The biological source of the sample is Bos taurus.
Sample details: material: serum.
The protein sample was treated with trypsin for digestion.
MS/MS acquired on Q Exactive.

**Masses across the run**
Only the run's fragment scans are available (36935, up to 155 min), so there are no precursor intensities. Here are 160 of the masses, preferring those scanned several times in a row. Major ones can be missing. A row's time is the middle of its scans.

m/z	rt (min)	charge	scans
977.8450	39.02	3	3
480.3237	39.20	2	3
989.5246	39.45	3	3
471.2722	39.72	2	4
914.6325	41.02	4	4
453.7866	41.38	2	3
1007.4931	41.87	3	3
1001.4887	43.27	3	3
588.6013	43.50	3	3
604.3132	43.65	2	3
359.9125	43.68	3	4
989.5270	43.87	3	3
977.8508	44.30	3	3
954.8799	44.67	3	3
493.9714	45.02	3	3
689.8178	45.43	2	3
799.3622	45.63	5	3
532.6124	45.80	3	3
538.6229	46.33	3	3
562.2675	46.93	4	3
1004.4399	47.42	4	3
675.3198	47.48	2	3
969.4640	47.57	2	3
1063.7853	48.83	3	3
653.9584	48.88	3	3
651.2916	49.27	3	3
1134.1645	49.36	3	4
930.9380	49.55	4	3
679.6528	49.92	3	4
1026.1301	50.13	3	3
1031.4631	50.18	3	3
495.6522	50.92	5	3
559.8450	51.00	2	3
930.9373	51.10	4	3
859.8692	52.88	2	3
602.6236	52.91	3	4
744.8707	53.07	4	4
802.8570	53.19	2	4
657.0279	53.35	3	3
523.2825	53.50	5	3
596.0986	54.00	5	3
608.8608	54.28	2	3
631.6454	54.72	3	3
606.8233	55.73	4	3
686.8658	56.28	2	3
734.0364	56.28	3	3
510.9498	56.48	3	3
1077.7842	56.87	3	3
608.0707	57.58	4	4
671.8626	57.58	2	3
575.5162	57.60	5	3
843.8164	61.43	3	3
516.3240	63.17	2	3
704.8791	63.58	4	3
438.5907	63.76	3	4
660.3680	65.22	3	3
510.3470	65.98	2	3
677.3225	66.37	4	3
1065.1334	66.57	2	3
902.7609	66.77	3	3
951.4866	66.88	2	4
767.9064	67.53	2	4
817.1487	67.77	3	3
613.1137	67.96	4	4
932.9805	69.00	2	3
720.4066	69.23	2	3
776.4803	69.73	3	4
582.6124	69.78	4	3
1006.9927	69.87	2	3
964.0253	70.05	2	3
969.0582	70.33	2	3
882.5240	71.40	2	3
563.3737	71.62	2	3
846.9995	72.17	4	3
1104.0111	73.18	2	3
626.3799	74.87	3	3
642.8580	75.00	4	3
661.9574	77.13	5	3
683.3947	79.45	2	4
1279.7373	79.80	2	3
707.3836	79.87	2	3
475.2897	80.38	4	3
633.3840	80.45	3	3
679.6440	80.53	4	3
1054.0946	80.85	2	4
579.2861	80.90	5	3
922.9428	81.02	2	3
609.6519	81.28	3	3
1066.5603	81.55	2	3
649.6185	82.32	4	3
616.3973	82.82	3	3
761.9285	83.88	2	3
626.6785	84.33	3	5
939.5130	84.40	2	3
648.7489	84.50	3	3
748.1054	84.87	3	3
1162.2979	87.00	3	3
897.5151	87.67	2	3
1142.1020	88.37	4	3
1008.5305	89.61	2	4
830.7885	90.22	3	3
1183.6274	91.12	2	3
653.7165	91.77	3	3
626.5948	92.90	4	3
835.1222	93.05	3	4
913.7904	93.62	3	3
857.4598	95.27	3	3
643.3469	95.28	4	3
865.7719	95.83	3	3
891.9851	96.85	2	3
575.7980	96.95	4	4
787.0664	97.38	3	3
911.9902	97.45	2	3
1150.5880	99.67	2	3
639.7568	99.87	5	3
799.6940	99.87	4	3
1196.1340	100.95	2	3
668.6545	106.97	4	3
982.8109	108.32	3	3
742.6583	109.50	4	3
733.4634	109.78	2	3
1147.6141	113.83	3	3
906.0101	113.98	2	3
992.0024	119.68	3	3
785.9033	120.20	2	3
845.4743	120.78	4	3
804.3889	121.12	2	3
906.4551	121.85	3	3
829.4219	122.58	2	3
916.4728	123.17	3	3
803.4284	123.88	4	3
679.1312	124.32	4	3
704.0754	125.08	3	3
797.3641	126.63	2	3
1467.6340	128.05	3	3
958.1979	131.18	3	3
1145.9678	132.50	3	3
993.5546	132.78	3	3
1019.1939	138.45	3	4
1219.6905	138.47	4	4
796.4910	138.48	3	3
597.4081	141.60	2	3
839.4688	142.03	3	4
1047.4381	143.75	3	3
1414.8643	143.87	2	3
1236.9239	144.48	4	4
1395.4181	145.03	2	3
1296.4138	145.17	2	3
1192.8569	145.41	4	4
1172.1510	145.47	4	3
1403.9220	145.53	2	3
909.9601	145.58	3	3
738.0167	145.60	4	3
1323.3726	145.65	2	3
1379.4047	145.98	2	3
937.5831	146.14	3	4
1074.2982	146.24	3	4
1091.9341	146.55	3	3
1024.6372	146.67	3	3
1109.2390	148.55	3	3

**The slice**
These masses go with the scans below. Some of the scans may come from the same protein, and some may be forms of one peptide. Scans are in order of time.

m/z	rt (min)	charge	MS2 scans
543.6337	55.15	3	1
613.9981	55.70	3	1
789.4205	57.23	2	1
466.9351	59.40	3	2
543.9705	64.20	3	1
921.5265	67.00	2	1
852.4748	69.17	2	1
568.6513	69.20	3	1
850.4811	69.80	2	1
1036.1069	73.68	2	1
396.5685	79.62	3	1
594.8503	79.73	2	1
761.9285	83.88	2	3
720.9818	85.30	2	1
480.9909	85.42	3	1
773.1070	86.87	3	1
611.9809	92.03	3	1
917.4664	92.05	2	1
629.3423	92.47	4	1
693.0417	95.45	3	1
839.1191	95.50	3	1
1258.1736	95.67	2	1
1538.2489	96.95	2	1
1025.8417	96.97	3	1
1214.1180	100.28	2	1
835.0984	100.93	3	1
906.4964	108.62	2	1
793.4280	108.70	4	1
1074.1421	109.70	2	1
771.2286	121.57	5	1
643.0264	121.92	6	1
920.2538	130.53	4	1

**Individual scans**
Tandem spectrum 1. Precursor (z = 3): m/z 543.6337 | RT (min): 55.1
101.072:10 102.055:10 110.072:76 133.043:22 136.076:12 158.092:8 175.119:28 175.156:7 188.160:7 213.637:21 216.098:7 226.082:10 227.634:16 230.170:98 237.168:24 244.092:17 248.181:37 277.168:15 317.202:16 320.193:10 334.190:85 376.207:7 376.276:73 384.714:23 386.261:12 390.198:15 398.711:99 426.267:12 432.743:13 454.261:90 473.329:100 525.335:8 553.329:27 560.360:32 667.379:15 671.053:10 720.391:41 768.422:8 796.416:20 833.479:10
Assignments: 376.276 -> y1 | 473.329 -> y2 | 237.168 -> y2++ | 560.360 -> y3 | 720.391 -> y4 | 833.479 -> y5 | 317.202 -> b1 | 454.261 -> b2 | 227.634 -> b2++ | 553.329 -> b3 | 277.168 -> b3++ | 667.379 -> b4 | 334.190 -> b4++ | 796.416 -> b5 | 398.711 -> b5++ | 390.198 -> b5-NH3++ | 426.267 -> a2 | 525.335 -> a3 | 768.422 -> a5 | 216.098 -> NE-CO internal | 226.082 -> NE-H2O internal | 244.092 -> NE internal | 102.055 -> E immonium | 110.072 -> H immonium | 133.043 -> C(cam) immonium | 230.170 -> whole tag
Best hit: [+229.1629]-SHVNELC[+57.0215]SPK[+229.1629] - secure, 99%
Source protein: Complement C4 (C4, P01030)

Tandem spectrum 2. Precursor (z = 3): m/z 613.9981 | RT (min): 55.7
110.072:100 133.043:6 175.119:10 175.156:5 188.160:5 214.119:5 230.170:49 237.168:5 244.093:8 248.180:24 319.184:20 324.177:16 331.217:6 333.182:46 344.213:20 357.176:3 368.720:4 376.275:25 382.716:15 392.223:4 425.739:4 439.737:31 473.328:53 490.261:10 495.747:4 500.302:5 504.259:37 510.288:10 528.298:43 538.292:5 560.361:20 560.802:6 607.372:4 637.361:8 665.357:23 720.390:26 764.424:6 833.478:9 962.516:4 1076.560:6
Relative to scan 1, this peptide measures about 211.09 Da heavier. The peaks in common include scan 1's y1, y2, y2++, y3, y4 and y5. Moved by the same mass, divided by the ion's charge: scan 1's b1 to 528.298 (b3 here), b2 to 665.357 (b4 here), b2++ to 333.182 (b4++ here), b3 to 764.424 (b5 here), b3++ to 382.716 (b5++ here).
Assignments: 376.275 -> y1 | 473.328 -> y2 | 237.168 -> y2++ | 560.361 -> y3 | 720.390 -> y4 | 833.478 -> y5 | 962.516 -> y6 | 1076.560 -> y7 | 344.213 -> b1 | 528.298 -> b3 | 665.357 -> b4 | 333.182 -> b4++ | 764.424 -> b5 | 382.716 -> b5++ | 439.737 -> b6++ | 504.259 -> b7++ | 560.802 -> b8++ | 510.288 -> b3-H2O | 324.177 -> b4-H2O++ | 495.747 -> b7-NH3++ | 500.302 -> a3 | 637.361 -> a4 | 214.119 -> VN internal | 244.093 -> NE internal | 357.176 -> NEL internal | 110.072 -> H immonium | 133.043 -> C(cam) immonium | 230.170 -> whole tag
Best hit: [+229.1629]-NPSHVNELC[+57.0215]SPK[+229.1629] - secure, 99%
Source protein: Complement C4 (C4, P01030)

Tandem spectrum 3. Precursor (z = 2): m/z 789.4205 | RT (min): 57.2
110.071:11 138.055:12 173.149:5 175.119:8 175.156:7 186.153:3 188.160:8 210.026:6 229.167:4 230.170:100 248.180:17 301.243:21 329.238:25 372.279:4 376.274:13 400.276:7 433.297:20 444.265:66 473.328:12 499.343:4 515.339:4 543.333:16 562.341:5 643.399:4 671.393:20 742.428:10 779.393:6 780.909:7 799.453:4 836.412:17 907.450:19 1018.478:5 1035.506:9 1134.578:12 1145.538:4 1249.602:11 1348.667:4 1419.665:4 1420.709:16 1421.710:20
Assignments: 376.274 -> y1 | 433.297 -> y2 | 562.341 -> y3 | 779.393 -> y5 | 836.412 -> y6 | 907.450 -> y7 | 1035.506 -> y8 | 1134.578 -> y9 | 1249.602 -> y10 | 329.238 -> b1 | 444.265 -> b2 | 543.333 -> b3 | 671.393 -> b4 | 742.428 -> b5 | 799.453 -> b6 | 1145.538 -> b9 | 1018.478 -> y8-NH3 | 301.243 -> a1 | 515.339 -> a3 | 643.399 -> a4 | 780.909 -> prec-NH3++ | 230.170 -> whole tag
Best hit: [+229.1629]-VDVQAGGC[+57.0215]EGK[+229.1629] - secure, 99%
Source protein: Complement C4 (C4, P01030)

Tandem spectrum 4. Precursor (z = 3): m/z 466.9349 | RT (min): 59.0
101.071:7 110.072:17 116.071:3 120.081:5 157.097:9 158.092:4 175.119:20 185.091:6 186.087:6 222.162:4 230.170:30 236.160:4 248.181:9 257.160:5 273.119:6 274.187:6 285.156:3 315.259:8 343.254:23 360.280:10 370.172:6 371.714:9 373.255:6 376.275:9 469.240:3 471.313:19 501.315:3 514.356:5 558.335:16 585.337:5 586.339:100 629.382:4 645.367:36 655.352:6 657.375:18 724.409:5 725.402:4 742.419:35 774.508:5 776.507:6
Assignments: 175.119 -> y1 | 274.187 -> y2 | 373.255 -> y3 | 501.315 -> y4 | 558.335 -> y5 | 645.367 -> y6 | 742.419 -> y7 | 371.714 -> y7++ | 343.254 -> b1 | 471.313 -> b2 | 586.339 -> b3 | 657.375 -> b4 | 158.092 -> y1-NH3 | 257.160 -> y2-NH3 | 724.409 -> y7-H2O | 315.259 -> a1 | 629.382 -> a4 | 157.097 -> PS-CO internal | 185.091 -> PS internal | 186.087 -> GQ internal | 273.119 -> SGQ internal | 285.156 -> GQV internal | 370.172 -> PSGQ internal | 469.240 -> PSGQV internal | 101.071 -> Q immonium | 230.170 -> whole tag
Best hit: [+229.1629]-LQDAPSGQVVR - secure, 99%
Source protein: Complement C4 (C4, P01030)

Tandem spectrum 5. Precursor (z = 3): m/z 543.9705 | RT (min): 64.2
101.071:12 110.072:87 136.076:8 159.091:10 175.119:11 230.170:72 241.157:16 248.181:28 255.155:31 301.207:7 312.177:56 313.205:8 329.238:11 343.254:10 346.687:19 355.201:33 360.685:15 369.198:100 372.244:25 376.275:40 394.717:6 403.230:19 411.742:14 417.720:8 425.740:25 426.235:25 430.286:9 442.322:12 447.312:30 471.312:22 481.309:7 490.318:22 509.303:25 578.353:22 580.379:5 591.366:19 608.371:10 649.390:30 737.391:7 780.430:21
Assignments: 376.275 -> y1 | 447.312 -> y2 | 578.353 -> y3 | 649.390 -> y4 | 780.430 -> y5 | 301.207 -> b1 | 372.244 -> b2 | 509.303 -> b3 | 255.155 -> b3++ | 312.177 -> b4++ | 737.391 -> b5 | 369.198 -> b5++ | 425.740 -> b6++ | 430.286 -> y2-NH3 | 360.685 -> b5-NH3++ | 481.309 -> a3 | 110.072 -> H immonium | 230.170 -> whole tag
Best hit: [+229.1629]-AAHNNLMAMAK[+229.1629] - secure, 99%
Source protein: a variant or close relative of Complement C4 (C4, P01030)

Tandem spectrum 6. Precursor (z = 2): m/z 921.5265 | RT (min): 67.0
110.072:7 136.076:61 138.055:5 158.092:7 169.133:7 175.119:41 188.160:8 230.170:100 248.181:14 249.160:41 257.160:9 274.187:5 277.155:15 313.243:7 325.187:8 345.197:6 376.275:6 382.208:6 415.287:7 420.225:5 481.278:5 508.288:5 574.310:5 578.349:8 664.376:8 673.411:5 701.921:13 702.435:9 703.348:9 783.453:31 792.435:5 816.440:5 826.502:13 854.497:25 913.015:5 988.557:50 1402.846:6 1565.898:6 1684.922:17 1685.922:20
Assignments: 175.119 -> y1 | 274.187 -> y2 | 508.288 -> y4 | 664.376 -> y6 | 792.435 -> y7 | 988.557 -> y9 | 673.411 -> y10++ | 1402.846 -> y11 | 701.921 -> y11++ | 1565.898 -> y12 | 783.453 -> y12++ | 277.155 -> b2 | 854.497 -> b5 | 158.092 -> y1-NH3 | 257.160 -> y2-NH3 | 420.225 -> y3-NH3 | 249.160 -> a2 | 826.502 -> a5 | 913.015 -> prec-NH3++ | 325.187 -> PVQ internal | 382.208 -> PVQG internal | 415.287 -> GK[+229.1629] internal | 481.278 -> PVQGV internal | 578.349 -> YGK[+229.1629] internal | 136.076 -> Y immonium | 230.170 -> whole tag
Best hit: YIYGK[+229.1629]PVQGVAYVR - secure, 99%
Source protein: Complement C4 (C4, P01030)

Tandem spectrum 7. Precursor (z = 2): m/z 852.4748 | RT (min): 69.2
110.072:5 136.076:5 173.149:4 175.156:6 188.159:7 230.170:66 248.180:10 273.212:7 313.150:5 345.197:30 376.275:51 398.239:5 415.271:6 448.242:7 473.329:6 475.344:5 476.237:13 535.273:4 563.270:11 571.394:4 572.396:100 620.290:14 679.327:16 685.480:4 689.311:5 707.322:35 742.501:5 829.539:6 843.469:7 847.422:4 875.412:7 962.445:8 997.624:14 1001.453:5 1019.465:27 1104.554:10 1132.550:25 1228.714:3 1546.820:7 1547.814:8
Assignments: 376.275 -> y1 | 475.344 -> y2 | 572.396 -> y3 | 685.480 -> y4 | 742.501 -> y5 | 829.539 -> y6 | 415.271 -> y6++ | 997.624 -> y8 | 1228.714 -> y11 | 345.197 -> b1 | 476.237 -> b2 | 563.270 -> b3 | 620.290 -> b4 | 707.322 -> b5 | 875.412 -> b7 | 962.445 -> b8 | 1019.465 -> b9 | 1132.550 -> b10 | 689.311 -> b5-H2O | 1001.453 -> b9-H2O | 448.242 -> a2 | 535.273 -> a3 | 679.327 -> a5 | 847.422 -> a7 | 1104.554 -> a10 | 843.469 -> prec-H2O++ | 313.150 -> GSPA internal | 230.170 -> whole tag
Best hit: [+229.1629]-DMSGSPASGIPVK[+229.1629] - secure, 99%
Source protein: a variant or close relative of Complement C4 (C4, P01030)

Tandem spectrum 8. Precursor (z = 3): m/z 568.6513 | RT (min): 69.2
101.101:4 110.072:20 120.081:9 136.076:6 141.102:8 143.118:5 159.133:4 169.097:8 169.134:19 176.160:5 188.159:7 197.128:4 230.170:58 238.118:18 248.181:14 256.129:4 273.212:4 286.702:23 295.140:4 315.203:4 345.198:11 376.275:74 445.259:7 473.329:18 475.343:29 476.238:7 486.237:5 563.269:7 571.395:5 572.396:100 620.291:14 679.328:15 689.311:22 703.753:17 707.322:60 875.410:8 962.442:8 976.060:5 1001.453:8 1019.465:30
Same neutral mass as scan 7, in a different charge state and at about the same time. The peaks in common include that scan's b4, b5, b7, b8, b9, y1, y2 and y3.
Assignments: 376.275 -> y1 | 475.343 -> y2 | 572.396 -> y3 | 286.702 -> y3++ | 345.198 -> b1 | 476.238 -> b2 | 563.269 -> b3 | 620.291 -> b4 | 707.322 -> b5 | 875.410 -> b7 | 962.442 -> b8 | 1019.465 -> b9 | 689.311 -> b5-H2O | 1001.453 -> b9-H2O | 679.328 -> a5 | 141.102 -> PA-CO internal | 169.097 -> PA internal | 169.134 -> PV-CO internal | 197.128 -> PV internal | 238.118 -> SPA-H2O internal | 256.129 -> SPA internal | 230.170 -> whole tag
Best hit: [+229.1629]-DMSGSPASGIPVK[+229.1629] - secure, 99%
Source protein: a variant or close relative of Complement C4 (C4, P01030)

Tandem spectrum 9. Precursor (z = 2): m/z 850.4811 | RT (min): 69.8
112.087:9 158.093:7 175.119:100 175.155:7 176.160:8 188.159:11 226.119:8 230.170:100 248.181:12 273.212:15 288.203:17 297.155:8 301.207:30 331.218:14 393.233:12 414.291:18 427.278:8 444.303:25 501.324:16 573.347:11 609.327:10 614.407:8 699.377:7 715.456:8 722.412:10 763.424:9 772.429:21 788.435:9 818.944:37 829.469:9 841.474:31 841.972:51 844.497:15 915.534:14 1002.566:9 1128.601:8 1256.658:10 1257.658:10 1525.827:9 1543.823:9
Assignments: 175.119 -> y1 | 331.218 -> y2 | 444.303 -> y3 | 301.207 -> b1 | 414.291 -> b2 | 501.324 -> b3 | 614.407 -> b4 | 715.456 -> b5 | 844.497 -> b6 | 915.534 -> b7 | 1256.658 -> b10 | 763.424 -> b12++ | 158.093 -> y1-NH3 | 427.278 -> y3-NH3 | 273.212 -> a1 | 841.474 -> prec-H2O++ | 841.972 -> prec-NH3++ | 112.087 -> R-NH3 immonium | 230.170 -> whole tag | 1257.658 -> b10 13C
Best hit: [+229.1629]-ALSLTEAPEDLRR - secure, 99%
Source protein: Complement C4 (C4, P01030)

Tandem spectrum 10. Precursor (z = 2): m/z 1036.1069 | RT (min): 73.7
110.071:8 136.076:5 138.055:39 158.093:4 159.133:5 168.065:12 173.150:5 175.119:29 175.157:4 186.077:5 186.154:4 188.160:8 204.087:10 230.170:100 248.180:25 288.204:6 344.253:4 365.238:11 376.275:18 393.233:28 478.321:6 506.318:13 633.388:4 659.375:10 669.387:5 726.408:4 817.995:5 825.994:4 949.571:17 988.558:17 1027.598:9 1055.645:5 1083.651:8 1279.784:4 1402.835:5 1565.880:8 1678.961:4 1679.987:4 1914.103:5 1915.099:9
Against scan 6, the neutral mass is about 229.16 Da heavier. Recurring here: that scan's y1, y9, y11 and y12. Moved by the same mass: that scan's b2 to 506.318, b5 to 1083.651.
Assignments: 175.119 -> y1 | 988.558 -> y9 | 1402.835 -> y11 | 1565.880 -> y12 | 1678.961 -> y13 | 393.233 -> b1 | 506.318 -> b2 | 669.387 -> b3 | 726.408 -> b4 | 1083.651 -> b5 | 1279.784 -> b7 | 817.995 -> b11++ | 158.093 -> y1-NH3 | 365.238 -> a1 | 478.321 -> a2 | 1027.598 -> prec-NH3++ | 136.076 -> Y immonium | 230.170 -> whole tag
Best hit: [+229.1629]-YIYGK[+229.1629]PVQGVAYVR - secure, 99%
Source protein: Complement C4 (C4, P01030)

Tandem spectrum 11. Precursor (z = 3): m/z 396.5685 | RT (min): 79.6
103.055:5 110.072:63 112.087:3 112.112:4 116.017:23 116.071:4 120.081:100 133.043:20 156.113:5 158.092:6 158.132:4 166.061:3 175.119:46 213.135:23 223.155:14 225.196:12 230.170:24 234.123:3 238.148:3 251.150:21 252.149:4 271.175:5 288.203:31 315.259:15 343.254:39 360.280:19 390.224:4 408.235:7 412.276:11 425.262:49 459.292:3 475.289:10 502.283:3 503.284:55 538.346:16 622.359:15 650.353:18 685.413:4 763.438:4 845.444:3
Assignments: 175.119 -> y1 | 288.203 -> y2 | 425.262 -> y3 | 213.135 -> y3++ | 538.346 -> y4 | 685.413 -> y5 | 845.444 -> y6 | 343.254 -> b1 | 503.284 -> b2 | 650.353 -> b3 | 763.438 -> b4 | 158.092 -> y1-NH3 | 271.175 -> y2-NH3 | 408.235 -> y3-NH3 | 315.259 -> a1 | 475.289 -> a2 | 622.359 -> a3 | 223.155 -> LH-CO internal | 251.150 -> LH internal | 110.072 -> H immonium | 112.087 -> R-NH3 immonium | 120.081 -> F immonium | 133.043 -> C(cam) immonium | 230.170 -> whole tag
Best hit: [+229.1629]-IC[+57.0215]FLHLR - secure, 99%
Source protein: Complement C4 (C4, P01030)

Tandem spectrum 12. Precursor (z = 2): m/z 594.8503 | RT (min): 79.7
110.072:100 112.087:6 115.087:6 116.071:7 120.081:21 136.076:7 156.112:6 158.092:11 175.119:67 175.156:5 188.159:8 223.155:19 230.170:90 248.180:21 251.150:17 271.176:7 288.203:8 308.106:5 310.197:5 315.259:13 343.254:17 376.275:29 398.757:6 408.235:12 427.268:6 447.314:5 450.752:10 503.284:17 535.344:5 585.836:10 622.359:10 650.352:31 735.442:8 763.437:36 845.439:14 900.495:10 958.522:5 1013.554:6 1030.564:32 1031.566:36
Assignments: 175.119 -> y1 | 288.203 -> y2 | 845.439 -> y6 | 343.254 -> b1 | 503.284 -> b2 | 650.352 -> b3 | 763.437 -> b4 | 900.495 -> b5 | 450.752 -> b5++ | 158.092 -> y1-NH3 | 271.176 -> y2-NH3 | 408.235 -> y3-NH3 | 315.259 -> a1 | 622.359 -> a3 | 735.442 -> a4 | 585.836 -> prec-NH3++ | 223.155 -> LH-CO internal | 251.150 -> LH internal | 308.106 -> C[+57.0215]F internal | 110.072 -> H immonium | 112.087 -> R-NH3 immonium | 120.081 -> F immonium | 230.170 -> whole tag
Best hit: [+229.1629]-IC[+57.0215]FLHLR selected as M+1 - secure, 99%
Source protein: Complement C4 (C4, P01030)

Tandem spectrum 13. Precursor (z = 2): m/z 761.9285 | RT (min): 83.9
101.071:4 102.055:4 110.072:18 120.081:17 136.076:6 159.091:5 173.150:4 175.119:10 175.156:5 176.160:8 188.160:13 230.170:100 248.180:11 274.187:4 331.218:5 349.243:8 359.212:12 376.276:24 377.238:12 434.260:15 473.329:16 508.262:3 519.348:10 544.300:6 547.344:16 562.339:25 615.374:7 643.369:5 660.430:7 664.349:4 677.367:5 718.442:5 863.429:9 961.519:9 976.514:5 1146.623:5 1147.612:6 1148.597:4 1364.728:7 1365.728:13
Assignments: 376.276 -> y1 | 562.339 -> y3 | 677.367 -> y4 | 863.429 -> y6 | 976.514 -> y7 | 1146.623 -> y9 | 377.238 -> b1 | 434.260 -> b2 | 547.344 -> b3 | 660.430 -> b4 | 961.519 -> b7 | 349.243 -> a1 | 519.348 -> a3 | 102.055 -> E immonium | 120.081 -> F immonium | 230.170 -> whole tag
Best hit: [+229.1629]-FGLLGEDGEK[+229.1629] - secure, 99%
Source protein: Complement C4 (C4, P01030)

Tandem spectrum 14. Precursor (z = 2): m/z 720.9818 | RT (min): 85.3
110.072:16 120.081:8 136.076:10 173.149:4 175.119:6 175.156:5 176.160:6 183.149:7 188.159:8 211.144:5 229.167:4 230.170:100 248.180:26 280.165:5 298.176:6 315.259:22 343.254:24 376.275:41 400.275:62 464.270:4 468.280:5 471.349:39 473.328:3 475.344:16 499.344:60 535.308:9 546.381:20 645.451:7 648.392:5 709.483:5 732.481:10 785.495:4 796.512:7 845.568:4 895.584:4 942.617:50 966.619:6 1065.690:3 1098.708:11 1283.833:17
Assignments: 376.275 -> y1 | 475.344 -> y2 | 546.381 -> y3 | 645.451 -> y4 | 732.481 -> y5 | 845.568 -> y6 | 942.617 -> y7 | 1098.708 -> y9 | 343.254 -> b1 | 400.275 -> b2 | 499.344 -> b3 | 709.483 -> b5 | 796.512 -> b6 | 895.584 -> b7 | 966.619 -> b8 | 1065.690 -> b9 | 315.259 -> a1 | 471.349 -> a3 | 183.149 -> PL-CO internal | 211.144 -> PL internal | 280.165 -> PLS-H2O internal | 298.176 -> PLS internal | 468.280 -> PLSVA internal | 230.170 -> whole tag
Best hit: [+229.1629]-IGVPLSVAVK[+229.1629] - secure, 99%
Source protein: Complement C4 (C4, P01030)

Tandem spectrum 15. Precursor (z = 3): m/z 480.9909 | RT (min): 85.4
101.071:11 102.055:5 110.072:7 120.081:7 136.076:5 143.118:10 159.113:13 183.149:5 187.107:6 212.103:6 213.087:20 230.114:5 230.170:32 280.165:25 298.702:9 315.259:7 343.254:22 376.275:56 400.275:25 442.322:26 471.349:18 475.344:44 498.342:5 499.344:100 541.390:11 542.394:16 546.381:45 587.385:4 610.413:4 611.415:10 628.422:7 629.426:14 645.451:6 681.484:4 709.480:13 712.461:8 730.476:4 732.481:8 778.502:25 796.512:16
Same neutral mass as scan 14, at another charge and at about the same time. The peaks in common include scan 14's b3, b5, b6, y1, y2, y3, y4 and y5.
Assignments: 376.275 -> y1 | 475.344 -> y2 | 546.381 -> y3 | 645.451 -> y4 | 732.481 -> y5 | 343.254 -> b1 | 400.275 -> b2 | 499.344 -> b3 | 709.480 -> b5 | 796.512 -> b6 | 628.422 -> y4-NH3 | 778.502 -> b6-H2O | 315.259 -> a1 | 471.349 -> a3 | 681.484 -> a5 | 159.113 -> SV-CO internal | 187.107 -> SV internal | 230.170 -> whole tag
Best hit: [+229.1629]-IGVPLSVAVK[+229.1629] - secure, 99%
Source protein: Complement C4 (C4, P01030)

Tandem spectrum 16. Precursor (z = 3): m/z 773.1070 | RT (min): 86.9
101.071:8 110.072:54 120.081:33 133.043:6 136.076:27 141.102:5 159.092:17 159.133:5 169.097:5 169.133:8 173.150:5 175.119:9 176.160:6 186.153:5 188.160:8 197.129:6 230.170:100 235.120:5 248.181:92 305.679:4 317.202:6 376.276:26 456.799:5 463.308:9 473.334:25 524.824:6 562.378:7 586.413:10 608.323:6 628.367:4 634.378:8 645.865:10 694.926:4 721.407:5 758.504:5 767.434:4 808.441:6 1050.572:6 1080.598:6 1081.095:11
Assignments: 376.276 -> y1 | 586.413 -> y3 | 634.378 -> y8++ | 317.202 -> b1 | 608.323 -> b4 | 721.407 -> b5 | 808.441 -> b6 | 1050.572 -> b8 | 767.434 -> prec-NH3+++ | 101.071 -> Q immonium | 120.081 -> F immonium | 159.092 -> W immonium | 230.170 -> whole tag
Best hit: [+229.1629]-SSGFLSIEWQNPRPLK[+229.1629] - probable, 90%
Source protein: Complement C4 (C4, P01030)

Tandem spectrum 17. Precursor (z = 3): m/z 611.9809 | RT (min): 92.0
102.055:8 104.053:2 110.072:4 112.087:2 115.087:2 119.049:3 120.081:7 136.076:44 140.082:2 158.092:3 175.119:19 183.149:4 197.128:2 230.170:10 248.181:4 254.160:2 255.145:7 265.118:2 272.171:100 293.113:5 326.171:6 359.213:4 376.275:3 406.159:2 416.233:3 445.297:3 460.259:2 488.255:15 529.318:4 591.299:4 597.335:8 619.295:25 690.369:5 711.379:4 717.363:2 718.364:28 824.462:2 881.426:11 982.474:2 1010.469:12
Assignments: 175.119 -> y1 | 272.171 -> y2 | 597.335 -> y5 | 711.379 -> y6 | 824.462 -> y7 | 359.213 -> b1 | 488.255 -> b2 | 619.295 -> b3 | 718.364 -> b4 | 881.426 -> b5 | 1010.469 -> b6 | 158.092 -> y1-NH3 | 254.160 -> y2-H2O | 255.145 -> y2-NH3 | 460.259 -> a2 | 591.299 -> a3 | 690.369 -> a4 | 982.474 -> a6 | 265.118 -> YE-CO internal | 293.113 -> YE internal | 326.171 -> PLD internal | 102.055 -> E immonium | 104.053 -> M immonium | 112.087 -> R-NH3 immonium | 136.076 -> Y immonium | 230.170 -> whole tag
Best hit: [+229.1629]-EEMVYELNPLDPR - secure, 99%
Source protein: a variant or close relative of Complement C4 (C4, P01030)

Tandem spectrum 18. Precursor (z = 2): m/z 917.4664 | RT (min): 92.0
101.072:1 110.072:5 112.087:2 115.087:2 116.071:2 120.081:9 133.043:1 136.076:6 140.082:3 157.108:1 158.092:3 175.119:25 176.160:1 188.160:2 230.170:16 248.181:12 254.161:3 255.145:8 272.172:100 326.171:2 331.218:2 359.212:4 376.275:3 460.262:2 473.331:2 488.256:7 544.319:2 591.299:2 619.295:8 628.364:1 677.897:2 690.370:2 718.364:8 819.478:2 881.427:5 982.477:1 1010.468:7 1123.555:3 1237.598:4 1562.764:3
Same neutral mass as scan 17, in a different charge state and at about the same time. Shared peaks include scan 17's b1, b2, b3, b4, b5, b6, y1 and y2.
Assignments: 175.119 -> y1 | 272.172 -> y2 | 359.212 -> b1 | 488.256 -> b2 | 619.295 -> b3 | 718.364 -> b4 | 881.427 -> b5 | 1010.468 -> b6 | 1123.555 -> b7 | 1237.598 -> b8 | 1562.764 -> b11 | 157.108 -> y1-H2O | 158.092 -> y1-NH3 | 254.161 -> y2-H2O | 255.145 -> y2-NH3 | 331.218 -> a1 | 460.262 -> a2 | 591.299 -> a3 | 690.370 -> a4 | 982.477 -> a6 | 326.171 -> PLD internal | 112.087 -> R-NH3 immonium | 136.076 -> Y immonium | 230.170 -> whole tag
Best hit: [+229.1629]-EEMVYELNPLDPR - secure, 99%
Source protein: a variant or close relative of Complement C4 (C4, P01030)

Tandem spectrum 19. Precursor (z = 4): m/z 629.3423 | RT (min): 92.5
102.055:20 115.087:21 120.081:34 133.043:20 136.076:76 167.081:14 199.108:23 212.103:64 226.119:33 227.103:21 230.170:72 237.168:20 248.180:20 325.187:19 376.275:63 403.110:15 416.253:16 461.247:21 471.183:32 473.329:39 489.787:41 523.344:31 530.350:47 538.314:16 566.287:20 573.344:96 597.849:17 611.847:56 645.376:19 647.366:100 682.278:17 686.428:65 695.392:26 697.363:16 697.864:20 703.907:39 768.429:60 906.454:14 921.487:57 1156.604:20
Assignments: 376.275 -> y1 | 523.344 -> y2 | 695.392 -> y4 | 921.487 -> y6 | 461.247 -> y6++ | 573.344 -> b3 | 686.428 -> b4 | 1156.604 -> b9 | 906.454 -> y15-NH3++ | 325.187 -> PNI internal | 471.183 -> PGNSD internal | 102.055 -> E immonium | 120.081 -> F immonium | 230.170 -> whole tag
Best hit: [+229.1629]-TLEIPGNSDPNIIPEGDFK[+229.1629] - probable, 90%
Source protein: Complement C4 (C4, P01030)

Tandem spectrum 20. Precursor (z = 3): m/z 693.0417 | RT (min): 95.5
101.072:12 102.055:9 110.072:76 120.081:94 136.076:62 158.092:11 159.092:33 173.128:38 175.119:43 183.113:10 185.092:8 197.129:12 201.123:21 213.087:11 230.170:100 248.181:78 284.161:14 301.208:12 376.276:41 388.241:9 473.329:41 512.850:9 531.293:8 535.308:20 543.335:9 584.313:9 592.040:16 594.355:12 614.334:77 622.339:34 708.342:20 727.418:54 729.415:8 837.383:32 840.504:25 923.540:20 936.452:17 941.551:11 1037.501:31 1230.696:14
Assignments: 175.119 -> y1 | 708.342 -> y6 | 837.383 -> y7 | 936.452 -> y8 | 1037.501 -> y9 | 614.334 -> b4 | 727.418 -> b5 | 840.504 -> b6 | 941.551 -> b7 | 158.092 -> y1-NH3 | 923.540 -> b7-H2O | 101.072 -> Q immonium | 102.055 -> E immonium | 120.081 -> F immonium | 230.170 -> whole tag
Best hit: [+229.1629]-PATDILTVTVENSQGFR - secure, 99%
Source protein: Complement C4 (C4, P01030)

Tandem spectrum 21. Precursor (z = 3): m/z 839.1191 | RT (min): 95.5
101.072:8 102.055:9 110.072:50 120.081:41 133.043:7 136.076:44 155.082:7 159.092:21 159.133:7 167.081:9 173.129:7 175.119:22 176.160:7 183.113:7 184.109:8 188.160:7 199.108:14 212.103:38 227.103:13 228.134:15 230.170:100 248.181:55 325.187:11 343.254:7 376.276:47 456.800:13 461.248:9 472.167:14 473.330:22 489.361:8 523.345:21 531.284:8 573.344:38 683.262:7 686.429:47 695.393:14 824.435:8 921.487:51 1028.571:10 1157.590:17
Relative to scan 19, this peptide measures about 1.00 Da heavier. Recurring here: that scan's b3, b4, y1, y2, y4, y6 and y6++. Moved by the same mass: that scan's b9 to 1157.590.
Assignments: 376.276 -> y1 | 523.345 -> y2 | 695.393 -> y4 | 824.435 -> y5 | 921.487 -> y6 | 461.248 -> y6++ | 573.344 -> b3 | 686.429 -> b4 | 1157.590 -> b9 | 325.187 -> PNI internal | 472.167 -> PGN[+0.9840]SD internal | 102.055 -> E immonium | 120.081 -> F immonium | 230.170 -> whole tag
Best hit: [+229.1629]-TLEIPGN[+0.9840]SDPNIIPEGDFK[+229.1629] - favoured, 75%; or [+229.1629]-TLEIPGNSDPNIIPEGDFK[+229.1629] selected as M+1 - outside chance, 5%; or something unlisted - outside chance, 20%
Deamidation and a 13C precursor both add about 1 Da.
Source protein: Complement C4 (C4, P01030), if the peptide is right

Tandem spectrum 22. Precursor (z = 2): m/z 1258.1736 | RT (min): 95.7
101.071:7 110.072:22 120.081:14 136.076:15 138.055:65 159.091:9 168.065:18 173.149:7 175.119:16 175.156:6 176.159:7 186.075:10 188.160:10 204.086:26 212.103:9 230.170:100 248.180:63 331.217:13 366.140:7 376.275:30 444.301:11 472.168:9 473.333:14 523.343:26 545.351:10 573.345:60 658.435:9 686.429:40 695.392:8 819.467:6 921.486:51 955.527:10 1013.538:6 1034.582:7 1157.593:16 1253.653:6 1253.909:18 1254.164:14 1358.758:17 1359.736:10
Against scan 19, the neutral mass is about 0.99 Da heavier. The peaks in common include scan 19's b3, b4, y1, y2, y4 and y6. Shifted by that mass: that scan's b9 to 1157.593.
Assignments: 376.275 -> y1 | 523.343 -> y2 | 695.392 -> y4 | 921.486 -> y6 | 1034.582 -> y7 | 1358.758 -> y10 | 331.217 -> b1 | 444.301 -> b2 | 573.345 -> b3 | 686.429 -> b4 | 955.527 -> b7 | 1157.593 -> b9 | 545.351 -> a3 | 658.435 -> a4 | 472.168 -> PGN[+0.9840]SD internal | 120.081 -> F immonium | 230.170 -> whole tag
Best hit: [+229.1629]-TLEIPGN[+0.9840]SDPNIIPEGDFK[+229.1629] - probable, 95%
Source protein: Complement C4 (C4, P01030)

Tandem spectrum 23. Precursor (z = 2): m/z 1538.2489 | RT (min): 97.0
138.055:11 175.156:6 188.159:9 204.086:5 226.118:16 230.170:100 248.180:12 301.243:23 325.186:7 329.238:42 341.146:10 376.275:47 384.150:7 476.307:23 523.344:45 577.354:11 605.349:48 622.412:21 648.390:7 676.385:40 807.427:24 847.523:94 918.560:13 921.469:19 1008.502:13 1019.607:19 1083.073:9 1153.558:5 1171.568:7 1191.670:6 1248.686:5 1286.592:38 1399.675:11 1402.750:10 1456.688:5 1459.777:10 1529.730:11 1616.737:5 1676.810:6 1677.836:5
Assignments: 376.275 -> y1 | 523.344 -> y2 | 622.412 -> y3 | 847.523 -> y5 | 918.560 -> y6 | 1019.607 -> y7 | 1248.686 -> y10 | 1402.750 -> y12 | 1459.777 -> y13 | 329.238 -> b1 | 476.307 -> b2 | 605.349 -> b3 | 676.385 -> b4 | 807.427 -> b5 | 921.469 -> b6 | 1008.502 -> b7 | 1171.568 -> b8 | 1286.592 -> b9 | 1399.675 -> b10 | 1456.688 -> b11 | 1616.737 -> b12 | 1153.558 -> b8-H2O | 301.243 -> a1 | 577.354 -> a3 | 648.390 -> a4 | 1529.730 -> prec-NH3++ | 226.118 -> PQ internal | 325.186 -> PQV internal | 384.150 -> PGGGD internal | 230.170 -> whole tag
Best hit: [+229.1629]-VFEAMNSYDLGC[+57.0215]GPGGGDTAPQVFK[+229.1629] - secure, 99%
Source protein: Complement C4 (C4, P01030)

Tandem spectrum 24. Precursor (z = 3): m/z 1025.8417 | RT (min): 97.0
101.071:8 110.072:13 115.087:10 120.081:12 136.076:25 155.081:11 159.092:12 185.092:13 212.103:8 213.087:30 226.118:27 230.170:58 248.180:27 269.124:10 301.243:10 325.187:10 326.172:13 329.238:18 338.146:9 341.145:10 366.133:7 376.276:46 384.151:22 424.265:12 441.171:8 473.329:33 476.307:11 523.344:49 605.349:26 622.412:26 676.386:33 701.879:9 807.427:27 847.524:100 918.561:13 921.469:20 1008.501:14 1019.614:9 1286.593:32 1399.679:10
Same neutral mass as scan 23, in a different charge state and at about the same time. The peaks in common include that scan's b9, b10, y1, y2, y3, y5, y6 and y7.
Assignments: 376.276 -> y1 | 523.344 -> y2 | 622.412 -> y3 | 847.524 -> y5 | 424.265 -> y5++ | 918.561 -> y6 | 1019.614 -> y7 | 701.879 -> y12++ | 329.238 -> b1 | 476.307 -> b2 | 605.349 -> b3 | 676.386 -> b4 | 807.427 -> b5 | 921.469 -> b6 | 1008.501 -> b7 | 1286.593 -> b9 | 1399.679 -> b10 | 301.243 -> a1 | 155.081 -> GP internal | 212.103 -> GPG internal | 226.118 -> PQ internal | 269.124 -> GPGG internal | 325.187 -> PQV internal | 384.151 -> PGGGD internal | 101.071 -> Q immonium | 120.081 -> F immonium | 136.076 -> Y immonium | 230.170 -> whole tag
Best hit: [+229.1629]-VFEAMNSYDLGC[+57.0215]GPGGGDTAPQVFK[+229.1629] - secure, 99%
Source protein: Complement C4 (C4, P01030)

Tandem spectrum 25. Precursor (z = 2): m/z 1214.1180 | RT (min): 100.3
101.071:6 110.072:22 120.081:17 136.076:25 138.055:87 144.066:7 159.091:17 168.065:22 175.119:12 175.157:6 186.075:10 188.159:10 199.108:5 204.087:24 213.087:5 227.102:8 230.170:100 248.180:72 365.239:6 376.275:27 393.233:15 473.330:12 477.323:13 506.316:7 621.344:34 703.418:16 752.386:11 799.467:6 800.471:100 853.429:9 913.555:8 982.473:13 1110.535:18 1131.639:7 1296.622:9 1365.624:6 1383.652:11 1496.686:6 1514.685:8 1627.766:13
Assignments: 376.275 -> y1 | 477.323 -> y2 | 703.418 -> y4 | 800.471 -> y5 | 913.555 -> y6 | 393.233 -> b1 | 506.316 -> b2 | 621.344 -> b3 | 752.386 -> b4 | 853.429 -> b5 | 982.473 -> b6 | 1110.535 -> b7 | 1296.622 -> b8 | 1383.652 -> b9 | 1514.685 -> b10 | 1627.766 -> b11 | 1365.624 -> b9-H2O | 1496.686 -> b10-H2O | 365.239 -> a1 | 199.108 -> PE-CO internal | 227.102 -> PE internal | 101.071 -> Q immonium | 136.076 -> Y immonium | 159.091 -> W immonium | 230.170 -> whole tag
Best hit: [+229.1629]-YLDMTEQWSMLPPETK[+229.1629] - secure, 99%
Source protein: a variant or close relative of Complement C4 (C4, P01030)

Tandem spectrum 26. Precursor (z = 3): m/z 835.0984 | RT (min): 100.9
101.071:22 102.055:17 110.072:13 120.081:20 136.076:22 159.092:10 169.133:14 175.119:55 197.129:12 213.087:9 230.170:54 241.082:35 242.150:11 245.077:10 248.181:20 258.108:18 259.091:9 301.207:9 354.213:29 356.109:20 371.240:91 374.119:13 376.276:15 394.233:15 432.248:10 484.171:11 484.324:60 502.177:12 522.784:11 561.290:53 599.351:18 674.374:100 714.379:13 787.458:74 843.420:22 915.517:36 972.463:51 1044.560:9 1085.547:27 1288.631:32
Assignments: 175.119 -> y1 | 301.207 -> b1 | 432.248 -> b2 | 561.290 -> b3 | 674.374 -> b4 | 787.458 -> b5 | 915.517 -> b6 | 1044.560 -> b7 | 1288.631 -> b9 | 242.150 -> y4-NH3++ | 356.109 -> EED-H2O internal | 374.119 -> EED internal | 502.177 -> QEED internal | 101.071 -> Q immonium | 102.055 -> E immonium | 230.170 -> whole tag
Best hit: [+229.1629]-AMELLQEEDLIEEDDIP[+15.9949]VR selected as M+1 - uncertain, 55%; or [+229.1629]-AM[+15.9949]ELLQEEDLIEEDDIPVR selected as M+1 - outside chance, 30%
Same sequence; the site is what is uncertain.
Source protein: Complement C4 (C4, P01030)

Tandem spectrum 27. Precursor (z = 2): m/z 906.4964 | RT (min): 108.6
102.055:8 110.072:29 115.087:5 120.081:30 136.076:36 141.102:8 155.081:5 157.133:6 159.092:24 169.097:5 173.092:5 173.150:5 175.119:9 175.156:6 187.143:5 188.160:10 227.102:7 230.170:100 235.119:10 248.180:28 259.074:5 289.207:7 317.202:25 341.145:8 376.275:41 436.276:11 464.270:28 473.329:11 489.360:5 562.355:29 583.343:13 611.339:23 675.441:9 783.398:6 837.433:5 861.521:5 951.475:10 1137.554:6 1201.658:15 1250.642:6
Assignments: 376.275 -> y1 | 562.355 -> y2 | 675.441 -> y3 | 861.521 -> y4 | 1201.658 -> y7 | 317.202 -> b1 | 464.270 -> b2 | 611.339 -> b3 | 837.433 -> b5 | 951.475 -> b6 | 1137.554 -> b7 | 1250.642 -> b8 | 289.207 -> a1 | 436.276 -> a2 | 583.343 -> a3 | 227.102 -> PE internal | 341.145 -> PEN internal | 102.055 -> E immonium | 120.081 -> F immonium | 159.092 -> W immonium | 230.170 -> whole tag
Best hit: [+229.1629]-SFFPENWLWK[+229.1629] - secure, 99%
Source protein: Complement C4 (C4, P01030)

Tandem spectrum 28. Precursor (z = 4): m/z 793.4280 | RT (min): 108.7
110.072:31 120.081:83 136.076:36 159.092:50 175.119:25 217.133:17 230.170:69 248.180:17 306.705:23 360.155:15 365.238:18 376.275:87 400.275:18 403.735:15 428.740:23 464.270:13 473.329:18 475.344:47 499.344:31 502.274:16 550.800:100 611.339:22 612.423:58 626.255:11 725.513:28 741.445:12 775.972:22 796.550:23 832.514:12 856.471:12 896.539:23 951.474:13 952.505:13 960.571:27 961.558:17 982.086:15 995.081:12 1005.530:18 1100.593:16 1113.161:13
Relative to scan 27, the neutral mass is about 1358.70 Da heavier. Recurring here: scan 27's b2, b3 and b6.
Assignments: 175.119 -> y1 | 403.735 -> y6++ | 464.270 -> b2 | 611.339 -> b3 | 951.474 -> b6 | 502.274 -> y8-NH3++ | 120.081 -> F immonium | 159.092 -> W immonium | 230.170 -> whole tag
Best hit: [+229.1629]-SFFPENWLWK[+229.1629]VEEVDRFSQLR - probable, 90%
Source protein: Complement C4 (C4, P01030)

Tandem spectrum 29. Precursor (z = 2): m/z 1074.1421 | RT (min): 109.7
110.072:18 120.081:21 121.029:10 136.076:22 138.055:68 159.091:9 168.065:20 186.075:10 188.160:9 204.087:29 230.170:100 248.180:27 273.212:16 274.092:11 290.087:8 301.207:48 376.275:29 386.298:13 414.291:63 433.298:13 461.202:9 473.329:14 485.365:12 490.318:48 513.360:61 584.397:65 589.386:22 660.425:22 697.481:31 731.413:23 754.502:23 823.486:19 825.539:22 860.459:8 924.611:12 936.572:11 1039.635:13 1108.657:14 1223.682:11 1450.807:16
Assignments: 376.275 -> y1 | 433.298 -> y2 | 490.318 -> y3 | 589.386 -> y4 | 660.425 -> y5 | 823.486 -> y6 | 936.572 -> y7 | 1108.657 -> y9 | 1223.682 -> y10 | 1450.807 -> y13 | 301.207 -> b1 | 414.291 -> b2 | 513.360 -> b3 | 584.397 -> b4 | 697.481 -> b5 | 754.502 -> b6 | 825.539 -> b7 | 924.611 -> b8 | 1039.635 -> b9 | 273.212 -> a1 | 386.298 -> a2 | 485.365 -> a3 | 136.076 -> Y immonium | 230.170 -> whole tag
Best hit: [+229.1629]-ALVALGAVDTALYAVGGK[+229.1629] - secure, 99%
Source protein: Complement C4 (C4, P01030)

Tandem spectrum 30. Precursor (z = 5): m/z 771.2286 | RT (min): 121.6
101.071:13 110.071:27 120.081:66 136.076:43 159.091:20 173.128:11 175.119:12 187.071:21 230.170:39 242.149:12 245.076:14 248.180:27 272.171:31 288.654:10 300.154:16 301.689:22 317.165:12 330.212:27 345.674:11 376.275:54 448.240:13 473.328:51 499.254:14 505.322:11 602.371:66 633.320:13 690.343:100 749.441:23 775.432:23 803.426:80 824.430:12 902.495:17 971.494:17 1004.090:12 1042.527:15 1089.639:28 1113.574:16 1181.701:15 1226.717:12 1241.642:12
Assignments: 376.275 -> y1 | 505.322 -> y2 | 602.371 -> y3 | 301.689 -> y3++ | 749.441 -> y4 | 1089.639 -> y8 | 1226.717 -> y9 | 1181.701 -> y20++ | 448.240 -> b2 | 633.320 -> b4 | 690.343 -> b5 | 803.426 -> b6 | 902.495 -> b7 | 775.432 -> a6 | 242.149 -> GLA internal | 245.076 -> DE internal | 101.071 -> Q immonium | 110.071 -> H immonium | 120.081 -> F immonium | 230.170 -> whole tag
Best hit: [+229.1629]-SMQGGLVGSDETVALTAFVVIALHHGLAVFPEK[+229.1629] - probable, 90%
Source protein: a variant or close relative of Complement C4 (C4, P01030)

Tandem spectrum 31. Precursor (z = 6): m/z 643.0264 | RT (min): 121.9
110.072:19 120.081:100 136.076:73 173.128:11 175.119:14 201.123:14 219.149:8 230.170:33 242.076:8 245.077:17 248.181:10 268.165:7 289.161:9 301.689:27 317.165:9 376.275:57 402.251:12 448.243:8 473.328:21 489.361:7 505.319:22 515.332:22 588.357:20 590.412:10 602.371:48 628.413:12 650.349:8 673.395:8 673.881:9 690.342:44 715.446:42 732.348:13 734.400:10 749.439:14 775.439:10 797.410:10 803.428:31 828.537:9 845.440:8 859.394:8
Assignments: 376.275 -> y1 | 505.319 -> y2 | 602.371 -> y3 | 301.689 -> y3++ | 749.439 -> y4 | 448.243 -> b2 | 690.342 -> b5 | 803.428 -> b6 | 673.881 -> y10-NH3++ | 173.128 -> TV-CO internal | 201.123 -> TV internal | 245.077 -> DE internal | 110.072 -> H immonium | 120.081 -> F immonium | 230.170 -> whole tag
Best hit: [+229.1629]-SMQGGLVGSDETVALTAFVVIALHHGLAVFPEK[+229.1629] selected as M+1 - uncertain, 60%; or something unlisted - uncertain, 40%
Source protein: a variant or close relative of Complement C4 (C4, P01030), if the peptide is right

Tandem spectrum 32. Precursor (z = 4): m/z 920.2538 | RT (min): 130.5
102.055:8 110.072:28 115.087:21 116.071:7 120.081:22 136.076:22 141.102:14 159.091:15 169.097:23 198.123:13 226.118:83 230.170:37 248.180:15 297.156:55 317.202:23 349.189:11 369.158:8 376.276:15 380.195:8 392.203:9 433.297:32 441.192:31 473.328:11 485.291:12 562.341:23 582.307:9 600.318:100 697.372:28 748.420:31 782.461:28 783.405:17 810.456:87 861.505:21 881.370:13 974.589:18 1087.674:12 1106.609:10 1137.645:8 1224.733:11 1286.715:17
Assignments: 376.276 -> y1 | 433.297 -> y2 | 562.341 -> y3 | 748.420 -> y4 | 861.505 -> y5 | 974.589 -> y6 | 1087.674 -> y7 | 1224.733 -> y8 | 1286.715 -> y21++ | 317.202 -> b1 | 485.291 -> b3 | 600.318 -> b4 | 697.372 -> b5 | 810.456 -> b6 | 1106.609 -> b9 | 582.307 -> b4-H2O | 782.461 -> a6 | 141.102 -> PA-CO internal | 169.097 -> PA internal | 198.123 -> PQ-CO internal | 226.118 -> PQ internal | 297.156 -> PQA internal | 102.055 -> E immonium | 110.072 -> H immonium | 136.076 -> Y immonium | 159.091 -> W immonium | 230.170 -> whole tag
Best hit: [+229.1629]-SPADPIPQAPAMSIETTAYGLLHLLLWEGK[+229.1629] - probable, 90%
Source protein: Complement C4 (C4, P01030)

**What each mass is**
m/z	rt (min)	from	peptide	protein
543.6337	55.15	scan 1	[+229.1629]-SHVNELC[+57.0215]SPK[+229.1629]	C4
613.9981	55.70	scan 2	[+229.1629]-NPSHVNELC[+57.0215]SPK[+229.1629]	C4
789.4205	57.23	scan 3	[+229.1629]-VDVQAGGC[+57.0215]EGK[+229.1629]	C4
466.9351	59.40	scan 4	[+229.1629]-LQDAPSGQVVR	C4
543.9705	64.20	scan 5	[+229.1629]-AAHNNLMAMAK[+229.1629]	a variant or close relative of C4
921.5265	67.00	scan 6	YIYGK[+229.1629]PVQGVAYVR	C4
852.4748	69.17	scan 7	[+229.1629]-DMSGSPASGIPVK[+229.1629]	a variant or close relative of C4
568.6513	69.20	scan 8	[+229.1629]-DMSGSPASGIPVK[+229.1629]	a variant or close relative of C4
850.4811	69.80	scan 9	[+229.1629]-ALSLTEAPEDLRR	C4
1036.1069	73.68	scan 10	[+229.1629]-YIYGK[+229.1629]PVQGVAYVR	C4
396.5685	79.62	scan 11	[+229.1629]-IC[+57.0215]FLHLR	C4
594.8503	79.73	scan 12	[+229.1629]-IC[+57.0215]FLHLR selected as M+1	C4
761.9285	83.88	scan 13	[+229.1629]-FGLLGEDGEK[+229.1629]	C4
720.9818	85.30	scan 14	[+229.1629]-IGVPLSVAVK[+229.1629]	C4
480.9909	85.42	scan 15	[+229.1629]-IGVPLSVAVK[+229.1629]	C4
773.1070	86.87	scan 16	[+229.1629]-SSGFLSIEWQNPRPLK[+229.1629]	C4
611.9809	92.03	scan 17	[+229.1629]-EEMVYELNPLDPR	a variant or close relative of C4
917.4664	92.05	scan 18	[+229.1629]-EEMVYELNPLDPR	a variant or close relative of C4
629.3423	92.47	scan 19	[+229.1629]-TLEIPGNSDPNIIPEGDFK[+229.1629]	C4
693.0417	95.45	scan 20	[+229.1629]-PATDILTVTVENSQGFR	C4
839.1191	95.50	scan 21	[+229.1629]-TLEIPGN[+0.9840]SDPNIIPEGDFK[+229.1629] (uncertain)	C4, if the peptide is right
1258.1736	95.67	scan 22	[+229.1629]-TLEIPGN[+0.9840]SDPNIIPEGDFK[+229.1629]	C4
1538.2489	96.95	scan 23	[+229.1629]-VFEAMNSYDLGC[+57.0215]GPGGGDTAPQVFK[+229.1629]	C4
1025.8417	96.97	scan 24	[+229.1629]-VFEAMNSYDLGC[+57.0215]GPGGGDTAPQVFK[+229.1629]	C4
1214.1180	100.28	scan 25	[+229.1629]-YLDMTEQWSMLPPETK[+229.1629]	a variant or close relative of C4
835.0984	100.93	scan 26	[+229.1629]-AMELLQEEDLIEEDDIP[+15.9949]VR selected as M+1 (site uncertain)	C4
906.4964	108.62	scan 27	[+229.1629]-SFFPENWLWK[+229.1629]	C4
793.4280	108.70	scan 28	[+229.1629]-SFFPENWLWK[+229.1629]VEEVDRFSQLR	C4
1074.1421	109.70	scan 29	[+229.1629]-ALVALGAVDTALYAVGGK[+229.1629]	C4
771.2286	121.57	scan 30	[+229.1629]-SMQGGLVGSDETVALTAFVVIALHHGLAVFPEK[+229.1629]	a variant or close relative of C4
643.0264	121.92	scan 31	[+229.1629]-SMQGGLVGSDETVALTAFVVIALHHGLAVFPEK[+229.1629] selected as M+1 (uncertain)	a variant or close relative of C4, if the peptide is right
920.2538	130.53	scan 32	[+229.1629]-SPADPIPQAPAMSIETTAYGLLHLLLWEGK[+229.1629]	C4

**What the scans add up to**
- Scans 1, 2, 3, 4, 5, 6, 7, 8, 9, 10, 11, 12, 13, 14, 15, 16, 17, 18, 19, 20, 22, 23, 24, 25, 26, 27, 28, 29, 30 and 32: 23 peptides of Complement C4 (C4, P01030) or of its close relatives. Scans 21 and 31 may belong here too.